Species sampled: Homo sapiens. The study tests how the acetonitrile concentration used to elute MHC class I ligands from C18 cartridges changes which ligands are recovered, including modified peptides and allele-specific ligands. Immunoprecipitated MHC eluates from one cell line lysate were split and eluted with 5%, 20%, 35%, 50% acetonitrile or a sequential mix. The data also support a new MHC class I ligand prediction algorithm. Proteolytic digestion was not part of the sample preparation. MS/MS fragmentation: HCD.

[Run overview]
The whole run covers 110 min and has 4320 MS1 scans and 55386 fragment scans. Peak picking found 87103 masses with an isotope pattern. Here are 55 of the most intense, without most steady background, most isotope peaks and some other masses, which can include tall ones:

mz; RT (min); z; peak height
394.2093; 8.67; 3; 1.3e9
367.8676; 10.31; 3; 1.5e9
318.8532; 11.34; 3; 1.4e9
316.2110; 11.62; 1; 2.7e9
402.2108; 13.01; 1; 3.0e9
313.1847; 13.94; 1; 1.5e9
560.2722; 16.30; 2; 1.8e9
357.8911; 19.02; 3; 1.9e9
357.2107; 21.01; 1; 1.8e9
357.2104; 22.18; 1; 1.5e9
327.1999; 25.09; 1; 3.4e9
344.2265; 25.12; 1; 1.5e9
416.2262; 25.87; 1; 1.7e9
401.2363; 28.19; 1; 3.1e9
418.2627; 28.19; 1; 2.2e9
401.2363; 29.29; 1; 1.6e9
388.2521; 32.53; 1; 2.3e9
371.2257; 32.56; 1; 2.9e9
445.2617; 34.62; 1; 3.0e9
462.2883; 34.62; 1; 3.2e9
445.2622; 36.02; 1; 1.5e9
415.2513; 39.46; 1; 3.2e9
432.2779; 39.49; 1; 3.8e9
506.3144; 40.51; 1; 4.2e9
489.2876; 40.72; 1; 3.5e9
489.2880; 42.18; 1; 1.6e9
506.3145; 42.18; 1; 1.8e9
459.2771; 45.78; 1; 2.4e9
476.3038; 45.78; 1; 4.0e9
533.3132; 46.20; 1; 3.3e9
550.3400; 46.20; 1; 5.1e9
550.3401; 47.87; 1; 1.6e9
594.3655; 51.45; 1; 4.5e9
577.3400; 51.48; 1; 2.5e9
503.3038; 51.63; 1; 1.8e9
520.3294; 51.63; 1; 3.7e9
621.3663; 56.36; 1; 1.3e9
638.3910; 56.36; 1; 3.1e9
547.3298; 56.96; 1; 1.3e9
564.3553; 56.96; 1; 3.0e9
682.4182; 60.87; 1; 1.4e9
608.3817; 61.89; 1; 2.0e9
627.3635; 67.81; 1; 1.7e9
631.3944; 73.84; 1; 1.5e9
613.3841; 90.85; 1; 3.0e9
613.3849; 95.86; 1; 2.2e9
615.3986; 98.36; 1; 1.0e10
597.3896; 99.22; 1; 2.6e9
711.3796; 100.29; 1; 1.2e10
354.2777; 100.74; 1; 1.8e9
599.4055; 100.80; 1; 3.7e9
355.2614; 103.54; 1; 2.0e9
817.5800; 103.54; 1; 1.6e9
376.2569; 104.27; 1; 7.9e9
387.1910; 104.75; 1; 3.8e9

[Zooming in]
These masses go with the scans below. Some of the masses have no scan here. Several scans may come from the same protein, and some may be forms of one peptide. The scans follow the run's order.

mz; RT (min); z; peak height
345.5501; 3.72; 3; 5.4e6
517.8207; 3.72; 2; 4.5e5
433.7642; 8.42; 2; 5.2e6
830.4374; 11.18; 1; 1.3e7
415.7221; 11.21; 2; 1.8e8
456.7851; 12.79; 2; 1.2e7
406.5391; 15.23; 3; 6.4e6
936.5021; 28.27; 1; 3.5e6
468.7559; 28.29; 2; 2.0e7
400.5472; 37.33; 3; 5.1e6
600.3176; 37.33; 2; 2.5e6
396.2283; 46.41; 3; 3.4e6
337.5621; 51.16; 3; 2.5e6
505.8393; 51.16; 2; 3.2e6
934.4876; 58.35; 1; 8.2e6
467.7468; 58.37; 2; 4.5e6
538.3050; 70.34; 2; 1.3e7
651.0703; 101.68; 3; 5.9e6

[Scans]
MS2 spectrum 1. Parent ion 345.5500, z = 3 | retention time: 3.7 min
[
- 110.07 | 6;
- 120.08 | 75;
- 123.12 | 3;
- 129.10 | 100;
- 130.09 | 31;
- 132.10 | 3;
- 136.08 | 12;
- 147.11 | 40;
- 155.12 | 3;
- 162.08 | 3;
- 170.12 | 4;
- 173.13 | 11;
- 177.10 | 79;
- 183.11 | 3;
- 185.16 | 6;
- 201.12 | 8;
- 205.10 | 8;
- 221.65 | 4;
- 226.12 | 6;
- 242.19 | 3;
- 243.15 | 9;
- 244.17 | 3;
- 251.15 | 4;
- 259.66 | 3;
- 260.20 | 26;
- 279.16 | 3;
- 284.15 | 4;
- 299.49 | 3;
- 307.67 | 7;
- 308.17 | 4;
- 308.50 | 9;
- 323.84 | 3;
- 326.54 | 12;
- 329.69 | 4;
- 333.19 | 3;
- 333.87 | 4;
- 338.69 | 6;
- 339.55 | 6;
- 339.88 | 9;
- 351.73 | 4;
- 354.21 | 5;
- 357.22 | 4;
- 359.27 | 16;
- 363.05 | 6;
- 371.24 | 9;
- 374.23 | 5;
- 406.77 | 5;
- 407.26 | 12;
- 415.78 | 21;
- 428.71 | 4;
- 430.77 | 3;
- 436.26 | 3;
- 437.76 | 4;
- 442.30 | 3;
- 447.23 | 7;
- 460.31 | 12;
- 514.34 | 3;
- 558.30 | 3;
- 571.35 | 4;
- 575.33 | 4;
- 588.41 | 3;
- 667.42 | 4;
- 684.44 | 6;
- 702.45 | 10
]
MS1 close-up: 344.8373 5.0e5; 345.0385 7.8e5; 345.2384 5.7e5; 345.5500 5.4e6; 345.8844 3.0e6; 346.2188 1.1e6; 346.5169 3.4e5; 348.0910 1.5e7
Assigned peaks:
  147.11 y1 +K
  260.20 y2 +L
  359.27 y3 +V
  460.31 y4 +T
  588.41 y5 +K
  702.45 y6 +N
  351.73 y6^2
  415.78 y7^2 +K
  326.54 y8^3 +F
  205.10 b2 +GF
  333.19 b3 +K
  447.23 b4 +N
  575.33 b5 +K
  338.69 b6^2 +T
  129.10 y1-18
  130.09 y1-17
  242.19 y2-18
  442.30 y4-18
  221.65 y4-18^2
  684.44 y6-18
  406.77 y7-18^2
  407.26 y7-17^2
  558.30 b5-17
  279.16 b5-18^2
  329.69 b6-18^2
  177.10 a2
  339.55 p-18^3
  339.88 p-17^3
  173.13 TV-28 internal
  183.11 TV-18 internal
  201.12 TV internal
  243.15 KN internal
  371.24 KNK internal
  120.08 imm(F)
Candidates, best first:
#1 GFKNKTVLK, near certain, 99%
From: Large ribosomal subunit protein bL36m (MRPL36, Q9P0J6)

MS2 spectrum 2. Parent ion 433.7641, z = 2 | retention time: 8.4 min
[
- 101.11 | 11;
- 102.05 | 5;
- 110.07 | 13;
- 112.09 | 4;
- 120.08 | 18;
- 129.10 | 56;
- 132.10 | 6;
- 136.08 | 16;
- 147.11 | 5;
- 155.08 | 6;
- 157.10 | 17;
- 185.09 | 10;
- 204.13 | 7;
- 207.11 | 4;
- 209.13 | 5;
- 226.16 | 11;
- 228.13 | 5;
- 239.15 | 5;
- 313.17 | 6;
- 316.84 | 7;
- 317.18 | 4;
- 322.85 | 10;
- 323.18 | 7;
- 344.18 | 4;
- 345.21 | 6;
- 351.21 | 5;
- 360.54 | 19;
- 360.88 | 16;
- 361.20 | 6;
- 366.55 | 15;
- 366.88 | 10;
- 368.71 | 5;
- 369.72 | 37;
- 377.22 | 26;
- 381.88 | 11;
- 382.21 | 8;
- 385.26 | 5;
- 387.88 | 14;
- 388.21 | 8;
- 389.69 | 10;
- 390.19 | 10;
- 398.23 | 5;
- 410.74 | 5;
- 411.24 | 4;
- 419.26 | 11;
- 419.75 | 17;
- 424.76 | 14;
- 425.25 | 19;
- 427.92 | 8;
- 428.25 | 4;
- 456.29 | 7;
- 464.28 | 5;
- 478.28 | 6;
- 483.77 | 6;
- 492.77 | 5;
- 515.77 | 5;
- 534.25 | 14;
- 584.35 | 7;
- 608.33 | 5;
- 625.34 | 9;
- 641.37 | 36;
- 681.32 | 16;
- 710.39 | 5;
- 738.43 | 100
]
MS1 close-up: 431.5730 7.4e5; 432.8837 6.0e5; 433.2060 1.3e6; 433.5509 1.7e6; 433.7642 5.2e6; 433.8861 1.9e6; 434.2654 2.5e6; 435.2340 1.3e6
Assigned peaks:
  132.10 y1 +L
  385.26 y3 +PR
  456.29 y4 +A
  584.35 y5 +Q
  641.37 y6 +G
  738.43 y7 +P
  369.72 y7^2
  226.16 b2 +KP
  411.24 b4 +GQ
  361.20 y7-17^2
  209.13 b2-17
  101.11 a1
  424.76 p-18^2
  425.25 p-17^2
  112.09 imm(R-17)
Candidates, best first:
#1 KPGQAPRL, near certain, 99%
From: Immunoglobulin kappa variable 3D-7 (IGKV3D-7, A0A0C4DH55) (or a close relative)

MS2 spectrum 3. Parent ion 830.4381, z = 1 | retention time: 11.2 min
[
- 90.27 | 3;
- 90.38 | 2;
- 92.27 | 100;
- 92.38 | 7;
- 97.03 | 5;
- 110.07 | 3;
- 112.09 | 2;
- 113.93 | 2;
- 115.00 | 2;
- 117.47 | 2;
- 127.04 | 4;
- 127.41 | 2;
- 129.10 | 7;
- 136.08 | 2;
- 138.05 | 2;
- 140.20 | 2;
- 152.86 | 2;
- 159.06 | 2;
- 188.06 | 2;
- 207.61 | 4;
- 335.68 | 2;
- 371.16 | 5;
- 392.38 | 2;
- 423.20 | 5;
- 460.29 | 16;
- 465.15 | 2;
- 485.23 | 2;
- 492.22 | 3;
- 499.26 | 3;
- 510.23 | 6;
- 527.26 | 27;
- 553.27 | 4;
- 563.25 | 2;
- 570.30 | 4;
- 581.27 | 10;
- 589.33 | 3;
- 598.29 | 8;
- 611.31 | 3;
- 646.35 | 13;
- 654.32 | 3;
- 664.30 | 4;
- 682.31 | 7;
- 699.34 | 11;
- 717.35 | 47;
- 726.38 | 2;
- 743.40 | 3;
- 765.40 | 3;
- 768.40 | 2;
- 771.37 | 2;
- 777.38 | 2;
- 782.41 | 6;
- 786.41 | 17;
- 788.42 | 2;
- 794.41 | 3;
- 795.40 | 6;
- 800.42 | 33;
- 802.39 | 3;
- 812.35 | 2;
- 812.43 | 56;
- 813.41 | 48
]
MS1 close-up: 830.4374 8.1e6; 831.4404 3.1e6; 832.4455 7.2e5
Assigned peaks:
  460.29 y4
  589.33 y5 +E
  646.35 y6 +G
  743.40 y7 +P
  371.16 b4
  527.26 b5 +R
  598.29 b6 +A
  699.34 b7 +T
  726.38 y7-17
  510.23 b5-17
  581.27 b6-17
  682.31 b7-17
  499.26 a5
  570.30 a6
  812.43 p-18
  813.41 p-17
  112.09 imm(R-17)
Candidates, best first:
#1 SPGERATL, near certain, 99%
From: Immunoglobulin kappa variable 3D-7 (IGKV3D-7, A0A0C4DH55) (or a close relative)

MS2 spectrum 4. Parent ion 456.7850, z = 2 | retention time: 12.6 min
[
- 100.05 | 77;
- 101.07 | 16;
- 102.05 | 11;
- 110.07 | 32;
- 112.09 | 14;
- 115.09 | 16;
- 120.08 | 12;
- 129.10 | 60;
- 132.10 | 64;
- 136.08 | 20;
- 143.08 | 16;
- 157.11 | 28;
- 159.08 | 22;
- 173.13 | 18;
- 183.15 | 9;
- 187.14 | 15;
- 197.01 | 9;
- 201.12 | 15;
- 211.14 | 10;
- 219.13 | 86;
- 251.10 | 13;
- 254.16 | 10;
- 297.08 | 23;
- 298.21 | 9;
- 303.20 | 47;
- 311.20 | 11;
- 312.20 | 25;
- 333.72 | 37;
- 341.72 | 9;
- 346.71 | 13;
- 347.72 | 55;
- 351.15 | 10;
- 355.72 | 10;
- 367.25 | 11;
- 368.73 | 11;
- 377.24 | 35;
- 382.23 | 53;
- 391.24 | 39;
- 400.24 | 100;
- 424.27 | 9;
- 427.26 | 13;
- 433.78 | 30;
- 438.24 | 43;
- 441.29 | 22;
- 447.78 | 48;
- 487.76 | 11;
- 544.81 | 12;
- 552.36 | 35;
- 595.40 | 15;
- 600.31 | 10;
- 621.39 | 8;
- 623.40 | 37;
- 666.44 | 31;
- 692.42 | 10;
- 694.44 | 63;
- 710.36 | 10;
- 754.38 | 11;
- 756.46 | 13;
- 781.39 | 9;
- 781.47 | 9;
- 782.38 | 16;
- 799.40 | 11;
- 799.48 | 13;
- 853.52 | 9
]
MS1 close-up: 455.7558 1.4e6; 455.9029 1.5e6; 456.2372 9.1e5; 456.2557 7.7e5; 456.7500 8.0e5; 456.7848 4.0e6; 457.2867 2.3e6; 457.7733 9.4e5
Assigned peaks:
  132.10 y1 +L
  219.13 y2 +S
  756.46 y8
  254.16 b2 +RP
  367.25 b3 +L
  424.27 b4 +G
  552.36 b5 +K
  623.40 b6 +A
  312.20 b6^2
  694.44 b7 +A
  347.72 b7^2
  781.47 b8 +S
  391.24 b8^2
  201.12 y2-18
  303.20 b6-18^2
  382.23 b8-18^2
  595.40 a6
  666.44 a7
  447.78 p-18^2
  112.09 imm(R-17)
Candidates, best first:
#1 RPLGKAASL, near certain, 99%
From: Eukaryotic translation initiation factor 4 gamma 1 (EIF4G1, Q04637)

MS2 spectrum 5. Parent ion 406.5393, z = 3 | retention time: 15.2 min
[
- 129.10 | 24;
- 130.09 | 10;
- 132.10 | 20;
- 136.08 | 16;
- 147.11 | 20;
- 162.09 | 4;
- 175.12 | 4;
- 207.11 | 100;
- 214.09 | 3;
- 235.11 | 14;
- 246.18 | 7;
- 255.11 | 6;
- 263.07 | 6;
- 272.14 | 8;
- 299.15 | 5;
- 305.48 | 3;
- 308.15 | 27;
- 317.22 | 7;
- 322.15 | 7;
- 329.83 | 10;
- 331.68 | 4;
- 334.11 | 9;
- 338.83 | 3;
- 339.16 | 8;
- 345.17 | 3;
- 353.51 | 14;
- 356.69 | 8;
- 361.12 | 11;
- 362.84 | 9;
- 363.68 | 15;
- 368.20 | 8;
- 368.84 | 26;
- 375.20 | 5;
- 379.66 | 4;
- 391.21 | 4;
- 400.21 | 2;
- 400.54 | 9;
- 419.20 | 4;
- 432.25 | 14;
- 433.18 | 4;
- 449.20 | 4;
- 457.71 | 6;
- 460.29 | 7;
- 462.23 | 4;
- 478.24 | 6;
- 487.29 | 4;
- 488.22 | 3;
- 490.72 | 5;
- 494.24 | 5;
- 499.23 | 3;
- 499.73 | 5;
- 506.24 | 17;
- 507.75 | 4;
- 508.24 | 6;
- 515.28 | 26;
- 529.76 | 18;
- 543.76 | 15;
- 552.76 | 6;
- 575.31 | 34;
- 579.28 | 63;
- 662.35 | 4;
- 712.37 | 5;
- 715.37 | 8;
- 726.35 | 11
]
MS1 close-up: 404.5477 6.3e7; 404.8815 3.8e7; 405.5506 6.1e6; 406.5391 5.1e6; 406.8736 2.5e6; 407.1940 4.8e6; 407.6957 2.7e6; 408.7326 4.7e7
Assigned peaks:
  132.10 y1 +L
  460.29 y4 +RTA
  575.31 y5 +D
  712.37 y6 +H
  356.69 y6^2
  400.21 y7^2 +S
  368.20 y9^3 +RF
  272.14 b2 +DR
  419.20 b3 +F
  506.24 b4 +S
  322.15 b5^2 +H
  379.66 b6^2 +D
  457.71 b7^2 +R
  508.24 b8^2 +T
  543.76 b9^2 +A
  255.11 b2-17
  488.22 b4-18
  449.20 b7-17^2
  499.23 b8-18^2
  499.73 b8-17^2
  391.21 a3
  478.24 a4
  400.54 p-18^3
Candidates, best first:
#1 DRFSHDRTAL, near certain, 99%
From: Ubiquitin carboxyl-terminal hydrolase 42 (USP42, Q9H9J4)

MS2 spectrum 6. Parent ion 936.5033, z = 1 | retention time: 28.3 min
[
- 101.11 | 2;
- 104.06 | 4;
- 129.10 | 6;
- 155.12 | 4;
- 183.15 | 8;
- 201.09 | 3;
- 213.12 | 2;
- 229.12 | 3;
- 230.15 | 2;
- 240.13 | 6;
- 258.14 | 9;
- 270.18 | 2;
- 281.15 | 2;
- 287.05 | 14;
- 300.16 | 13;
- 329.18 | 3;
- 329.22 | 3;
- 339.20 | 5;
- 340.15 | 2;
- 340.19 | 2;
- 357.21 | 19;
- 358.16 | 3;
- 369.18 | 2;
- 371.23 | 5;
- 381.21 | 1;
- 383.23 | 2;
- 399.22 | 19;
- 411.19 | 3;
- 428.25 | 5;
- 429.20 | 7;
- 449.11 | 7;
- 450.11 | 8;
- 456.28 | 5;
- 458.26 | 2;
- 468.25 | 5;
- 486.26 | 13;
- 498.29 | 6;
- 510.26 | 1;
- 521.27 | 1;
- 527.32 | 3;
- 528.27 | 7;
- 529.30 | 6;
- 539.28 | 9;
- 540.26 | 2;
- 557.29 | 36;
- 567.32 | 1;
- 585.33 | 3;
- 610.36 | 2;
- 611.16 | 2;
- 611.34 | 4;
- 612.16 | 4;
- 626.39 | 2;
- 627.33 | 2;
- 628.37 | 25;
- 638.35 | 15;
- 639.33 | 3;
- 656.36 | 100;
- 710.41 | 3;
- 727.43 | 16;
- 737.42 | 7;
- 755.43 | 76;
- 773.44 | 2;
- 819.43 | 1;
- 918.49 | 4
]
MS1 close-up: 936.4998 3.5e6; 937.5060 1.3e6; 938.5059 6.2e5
Assigned peaks:
  281.15 y2 +VY
  258.14 b2 +KE
  357.21 b3 +V
  486.26 b4 +E
  557.29 b5 +A
  656.36 b6 +V
  755.43 b7 +V
  468.25 b4-18
  539.28 b5-18
  638.35 b6-18
  639.33 b6-17
  737.42 b7-18
  101.11 a1
  230.15 a2
  329.22 a3
  458.26 a4
  529.30 a5
  628.37 a6
  727.43 a7
  918.49 p-18
  201.09 EA internal
  229.12 EV internal
  270.18 AVV internal
  300.16 VEA internal
  340.15 EVE-18 internal
  358.16 EVE internal
  399.22 VEAV internal
  429.20 EVEA internal
Candidates, best first:
#1 KEVEAVVY, near certain, 99%
From: 2-(3-amino-3-carboxypropyl)histidine synthase subunit 1 (DPH1, Q9BZG8)

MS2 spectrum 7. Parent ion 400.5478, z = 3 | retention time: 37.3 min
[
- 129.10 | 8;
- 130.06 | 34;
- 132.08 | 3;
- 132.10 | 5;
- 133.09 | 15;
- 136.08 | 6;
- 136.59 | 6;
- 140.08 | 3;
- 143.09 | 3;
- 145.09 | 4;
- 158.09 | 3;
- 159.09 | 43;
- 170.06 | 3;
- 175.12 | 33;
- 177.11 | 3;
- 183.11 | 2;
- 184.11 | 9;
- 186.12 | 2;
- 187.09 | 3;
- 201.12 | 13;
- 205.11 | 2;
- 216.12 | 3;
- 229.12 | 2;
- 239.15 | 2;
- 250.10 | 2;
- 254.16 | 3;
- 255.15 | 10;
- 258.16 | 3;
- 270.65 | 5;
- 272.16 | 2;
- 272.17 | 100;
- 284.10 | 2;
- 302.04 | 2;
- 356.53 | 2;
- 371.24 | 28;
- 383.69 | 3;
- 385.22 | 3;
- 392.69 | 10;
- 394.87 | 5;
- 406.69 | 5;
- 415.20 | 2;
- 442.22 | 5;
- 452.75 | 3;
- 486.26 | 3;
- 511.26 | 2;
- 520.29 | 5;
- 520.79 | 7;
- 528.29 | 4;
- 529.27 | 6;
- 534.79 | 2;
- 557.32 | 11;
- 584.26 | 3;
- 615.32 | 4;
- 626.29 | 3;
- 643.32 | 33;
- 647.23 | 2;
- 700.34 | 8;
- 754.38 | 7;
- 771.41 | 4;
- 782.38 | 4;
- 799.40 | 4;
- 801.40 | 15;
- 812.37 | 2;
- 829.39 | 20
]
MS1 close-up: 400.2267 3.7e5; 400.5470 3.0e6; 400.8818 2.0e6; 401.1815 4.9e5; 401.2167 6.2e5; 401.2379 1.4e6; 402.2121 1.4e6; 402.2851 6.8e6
Assigned peaks:
  175.12 y1 +R
  272.17 y2 +P
  136.59 y2^2
  371.24 y3 +V
  186.12 y3^2
  557.32 y4 +W
  486.26 y8^2
  229.12 b2 +DL
  385.22 b3 +R
  529.27 b5 +GS
  643.32 b6 +N
  829.39 b7 +W
  415.20 b7^2
  158.09 y1-17
  254.16 y2-18
  255.15 y2-17
  270.65 y4-17^2
  511.26 b5-18
  626.29 b6-17
  812.37 b7-17
  406.69 b7-17^2
  201.12 a2
  615.32 a6
  801.40 a7
  394.87 p-17^3
  159.09 imm(W)
Candidates, best first:
#1 DLRGSNWVPR, near certain, 99%
From: Eukaryotic translation initiation factor 4 gamma 1 (EIF4G1, Q04637)

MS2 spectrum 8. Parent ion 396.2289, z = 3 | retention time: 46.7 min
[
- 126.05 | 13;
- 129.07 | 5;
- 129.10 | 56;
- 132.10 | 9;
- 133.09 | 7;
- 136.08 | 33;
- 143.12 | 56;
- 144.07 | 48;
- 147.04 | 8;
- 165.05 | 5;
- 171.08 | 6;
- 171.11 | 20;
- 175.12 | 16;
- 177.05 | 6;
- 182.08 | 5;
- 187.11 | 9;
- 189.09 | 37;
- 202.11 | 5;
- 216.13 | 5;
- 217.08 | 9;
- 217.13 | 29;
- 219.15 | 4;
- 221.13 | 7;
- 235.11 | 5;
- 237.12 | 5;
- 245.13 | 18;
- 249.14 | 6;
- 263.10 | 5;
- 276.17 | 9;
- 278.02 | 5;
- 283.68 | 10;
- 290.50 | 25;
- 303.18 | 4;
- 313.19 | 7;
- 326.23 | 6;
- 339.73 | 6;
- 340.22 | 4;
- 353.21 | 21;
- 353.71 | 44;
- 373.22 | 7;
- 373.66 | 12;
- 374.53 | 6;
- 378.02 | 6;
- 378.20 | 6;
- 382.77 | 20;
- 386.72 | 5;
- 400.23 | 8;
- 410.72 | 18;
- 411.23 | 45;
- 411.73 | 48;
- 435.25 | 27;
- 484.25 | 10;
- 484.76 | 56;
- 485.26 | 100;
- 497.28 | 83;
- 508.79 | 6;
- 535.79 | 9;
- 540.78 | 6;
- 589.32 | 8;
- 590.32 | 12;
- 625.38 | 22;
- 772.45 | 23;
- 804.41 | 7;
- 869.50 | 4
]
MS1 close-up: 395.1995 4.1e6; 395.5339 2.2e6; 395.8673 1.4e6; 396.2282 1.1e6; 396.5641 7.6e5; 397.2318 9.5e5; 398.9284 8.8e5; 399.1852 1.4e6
Assigned peaks:
  175.12 y1 +R
  303.18 y2 +Q
  400.23 y3 +P
  497.28 y4 +P
  249.14 y4^2
  625.38 y5 +K
  313.19 y5^2
  772.45 y6 +F
  386.72 y6^2
  869.50 y7 +P
  435.25 y7^2
  290.50 y7^3
  508.79 y8^2 +F
  171.11 b2 +AV
  143.12 a2
  373.22 PFK internal
Candidates, best first:
#1 AVFPFKPPQR, near certain, 99%
From: MAU2 chromatid cohesion factor homolog (MAU2, Q9Y6X3)

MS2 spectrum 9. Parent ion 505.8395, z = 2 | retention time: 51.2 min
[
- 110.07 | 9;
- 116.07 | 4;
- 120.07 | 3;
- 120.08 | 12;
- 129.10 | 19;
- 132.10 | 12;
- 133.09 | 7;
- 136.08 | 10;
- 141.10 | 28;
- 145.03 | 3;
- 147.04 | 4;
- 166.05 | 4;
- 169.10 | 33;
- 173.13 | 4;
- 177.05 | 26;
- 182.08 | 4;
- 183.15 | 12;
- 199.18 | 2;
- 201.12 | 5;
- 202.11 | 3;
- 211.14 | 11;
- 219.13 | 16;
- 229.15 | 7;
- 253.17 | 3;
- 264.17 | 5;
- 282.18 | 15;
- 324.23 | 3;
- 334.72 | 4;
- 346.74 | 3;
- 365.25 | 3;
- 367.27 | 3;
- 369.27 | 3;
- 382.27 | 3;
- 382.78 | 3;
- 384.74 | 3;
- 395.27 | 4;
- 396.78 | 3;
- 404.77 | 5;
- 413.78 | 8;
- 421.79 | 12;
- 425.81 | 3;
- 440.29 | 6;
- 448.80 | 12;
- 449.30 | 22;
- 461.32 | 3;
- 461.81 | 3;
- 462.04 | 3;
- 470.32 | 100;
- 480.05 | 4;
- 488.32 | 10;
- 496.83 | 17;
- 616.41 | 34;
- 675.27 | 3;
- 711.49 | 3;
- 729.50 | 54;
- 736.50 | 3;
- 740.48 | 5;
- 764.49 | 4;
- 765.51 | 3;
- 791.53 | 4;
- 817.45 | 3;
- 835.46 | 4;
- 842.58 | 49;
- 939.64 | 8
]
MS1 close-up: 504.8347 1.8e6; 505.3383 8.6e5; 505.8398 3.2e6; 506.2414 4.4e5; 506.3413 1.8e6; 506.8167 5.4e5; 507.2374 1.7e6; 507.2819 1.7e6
Assigned peaks:
  132.10 y1 +L
  219.13 y2 +S
  488.32 y4 +RL
  616.41 y5 +K
  729.50 y6 +L
  365.25 y6^2
  842.58 y7 +L
  421.79 y7^2
  939.64 y8 +P
  470.32 y8^2
  169.10 b2 +AP
  282.18 b3 +L
  395.27 b4 +L
  396.78 b7^2 +KRL
  440.29 b8^2 +S
  201.12 y2-18
  711.49 y6-18
  461.32 y8-18^2
  461.81 y8-17^2
  264.17 b3-18
  141.10 a2
  367.27 a4
  496.83 p-18^2
  183.15 PL-28 internal
  211.14 PL internal
  324.23 PLL internal
Candidates, best first:
#1 APLLKRLSL, near certain, 99%
From: Delta-1-pyrroline-5-carboxylate synthase (ALDH18A1, P54886)

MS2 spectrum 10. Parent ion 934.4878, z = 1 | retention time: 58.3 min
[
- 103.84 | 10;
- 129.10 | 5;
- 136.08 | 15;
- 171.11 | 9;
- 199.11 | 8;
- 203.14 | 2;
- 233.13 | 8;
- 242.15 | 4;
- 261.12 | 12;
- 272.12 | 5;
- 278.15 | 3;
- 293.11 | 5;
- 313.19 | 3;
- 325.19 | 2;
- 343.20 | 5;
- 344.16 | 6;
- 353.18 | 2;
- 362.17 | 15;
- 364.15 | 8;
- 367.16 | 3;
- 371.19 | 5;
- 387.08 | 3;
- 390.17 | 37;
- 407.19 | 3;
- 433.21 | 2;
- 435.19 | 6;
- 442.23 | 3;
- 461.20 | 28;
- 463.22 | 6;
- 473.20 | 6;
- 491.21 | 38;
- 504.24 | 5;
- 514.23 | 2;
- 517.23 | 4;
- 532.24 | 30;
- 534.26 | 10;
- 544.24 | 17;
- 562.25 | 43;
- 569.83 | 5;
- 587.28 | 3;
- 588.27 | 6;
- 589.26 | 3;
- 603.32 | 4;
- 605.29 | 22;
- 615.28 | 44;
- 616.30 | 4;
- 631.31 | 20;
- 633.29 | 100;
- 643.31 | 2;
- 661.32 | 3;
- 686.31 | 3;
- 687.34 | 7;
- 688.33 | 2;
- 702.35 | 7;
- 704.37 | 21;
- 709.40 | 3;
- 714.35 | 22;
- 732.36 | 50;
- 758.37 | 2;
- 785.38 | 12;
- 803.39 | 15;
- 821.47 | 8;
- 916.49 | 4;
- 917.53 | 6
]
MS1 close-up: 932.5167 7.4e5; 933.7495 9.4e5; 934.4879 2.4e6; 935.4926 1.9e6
Assigned peaks:
  203.14 y2 +AL
  199.11 b2 +TP
  362.17 b3 +Y
  491.21 b4 +E
  562.25 b5 +A
  633.29 b6 +A
  732.36 b7 +V
  803.39 b8 +A
  473.20 b4-18
  544.24 b5-18
  615.28 b6-18
  714.35 b7-18
  785.38 b8-18
  171.11 a2
  463.22 a4
  534.26 a5
  605.29 a6
  233.13 PY-28 internal
  242.15 AAV internal
  261.12 PY internal
  272.12 EAA internal
  293.11 YE internal
  313.19 AAVA internal
  364.15 YEA internal
  371.19 EAAV internal
  390.17 PYE internal
  435.19 YEAA internal
  461.20 PYEA internal
  532.24 PYEAA internal
  631.31 PYEAAV internal
  136.08 imm(Y)
Candidates, best first:
#1 TPYEAAVAL, near certain, 99%
From: 2-(3-amino-3-carboxypropyl)histidine synthase subunit 1 (DPH1, Q9BZG8)

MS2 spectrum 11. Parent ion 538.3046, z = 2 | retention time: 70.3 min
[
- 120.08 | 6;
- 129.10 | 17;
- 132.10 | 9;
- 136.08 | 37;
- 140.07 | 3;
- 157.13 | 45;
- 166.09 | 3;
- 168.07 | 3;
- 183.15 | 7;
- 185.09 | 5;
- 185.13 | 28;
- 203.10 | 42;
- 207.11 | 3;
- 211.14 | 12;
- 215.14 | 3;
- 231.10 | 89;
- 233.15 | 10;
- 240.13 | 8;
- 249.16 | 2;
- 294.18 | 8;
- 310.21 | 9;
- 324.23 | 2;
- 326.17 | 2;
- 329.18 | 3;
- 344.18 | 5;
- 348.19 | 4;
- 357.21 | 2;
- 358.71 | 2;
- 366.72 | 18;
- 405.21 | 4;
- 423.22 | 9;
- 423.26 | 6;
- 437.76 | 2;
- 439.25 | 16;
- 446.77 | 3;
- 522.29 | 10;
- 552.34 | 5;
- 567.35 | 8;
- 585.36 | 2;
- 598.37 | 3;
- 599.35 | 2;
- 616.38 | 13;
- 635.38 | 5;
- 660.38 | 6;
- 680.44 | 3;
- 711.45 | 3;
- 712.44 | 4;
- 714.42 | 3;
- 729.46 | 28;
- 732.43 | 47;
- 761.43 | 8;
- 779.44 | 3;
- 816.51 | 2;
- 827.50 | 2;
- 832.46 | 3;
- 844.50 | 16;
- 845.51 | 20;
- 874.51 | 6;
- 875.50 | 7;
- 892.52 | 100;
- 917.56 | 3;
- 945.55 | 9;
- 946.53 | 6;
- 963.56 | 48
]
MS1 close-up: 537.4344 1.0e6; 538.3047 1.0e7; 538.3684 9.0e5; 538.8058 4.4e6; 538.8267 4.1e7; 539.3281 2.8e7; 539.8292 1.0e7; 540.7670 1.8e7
Assigned peaks:
  166.09 y1 +F
  294.18 y2 +K
  423.22 y3 +E
  522.29 y4 +V
  635.38 y5 +L
  732.43 y6 +P
  366.72 y6^2
  845.51 y7 +L
  423.26 y7^2
  231.10 b2 +TE
  344.18 b3 +L
  405.21 y3-18
  714.42 y6-18
  827.50 y7-18
  326.17 b3-18
  203.10 a2
  183.15 LP-28 internal
  211.14 LP internal
  310.21 PLV internal
  324.23 LPL internal
  357.21 VEK internal
  439.25 PLVE internal
  567.35 PLVEK internal
  120.08 imm(F)
Candidates, best first:
#1 TELPLVEKF, near certain, 99%
From: AP-4 complex subunit epsilon-1 (AP4E1, Q9UPM8)

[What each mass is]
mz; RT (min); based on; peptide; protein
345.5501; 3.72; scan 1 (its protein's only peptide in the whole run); GFKNKTVLK; MRPL36 (rests on one peptide)
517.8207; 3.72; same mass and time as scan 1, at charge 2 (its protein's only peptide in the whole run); GFKNKTVLK; MRPL36 (rests on one peptide)
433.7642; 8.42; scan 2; KPGQAPRL; IGKV3D-7 (or a close relative)
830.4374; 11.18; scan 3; SPGERATL; IGKV3D-7 (or a close relative)
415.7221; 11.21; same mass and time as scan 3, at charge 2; SPGERATL; IGKV3D-7 (or a close relative)
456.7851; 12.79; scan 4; RPLGKAASL; EIF4G1
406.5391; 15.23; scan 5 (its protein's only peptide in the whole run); DRFSHDRTAL; USP42 (rests on one peptide)
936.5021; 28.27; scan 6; KEVEAVVY; DPH1
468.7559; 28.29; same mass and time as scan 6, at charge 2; KEVEAVVY; DPH1
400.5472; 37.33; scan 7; DLRGSNWVPR; EIF4G1
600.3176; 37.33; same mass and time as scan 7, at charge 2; DLRGSNWVPR; EIF4G1
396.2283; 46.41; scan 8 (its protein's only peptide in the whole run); AVFPFKPPQR; MAU2 (rests on one peptide)
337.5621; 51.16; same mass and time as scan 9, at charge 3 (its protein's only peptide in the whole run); APLLKRLSL; ALDH18A1 (rests on one peptide)
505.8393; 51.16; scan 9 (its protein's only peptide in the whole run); APLLKRLSL; ALDH18A1 (rests on one peptide)
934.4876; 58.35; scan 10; TPYEAAVAL; DPH1
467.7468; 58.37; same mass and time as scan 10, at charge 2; TPYEAAVAL; DPH1
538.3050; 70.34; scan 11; TELPLVEKF; AP4E1
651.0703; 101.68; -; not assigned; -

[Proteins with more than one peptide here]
- Scans 2 and 3: 2 peptides of Immunoglobulin kappa variable 3D-7 (IGKV3D-7, A0A0C4DH55). These scans cover residues 37-44 and 63-70 of its 119 residues. Each could also come from a close relative.
- Scans 4 and 7: 2 peptides of Eukaryotic translation initiation factor 4 gamma 1 (EIF4G1, Q04637). These scans cover residues 984-993 and 1367-1375 of its 1599 residues.
- Scans 6 and 10: 2 peptides of 2-(3-amino-3-carboxypropyl)histidine synthase subunit 1 (DPH1, Q9BZG8). These scans cover residues 221-228 and 359-367 of its 438 residues.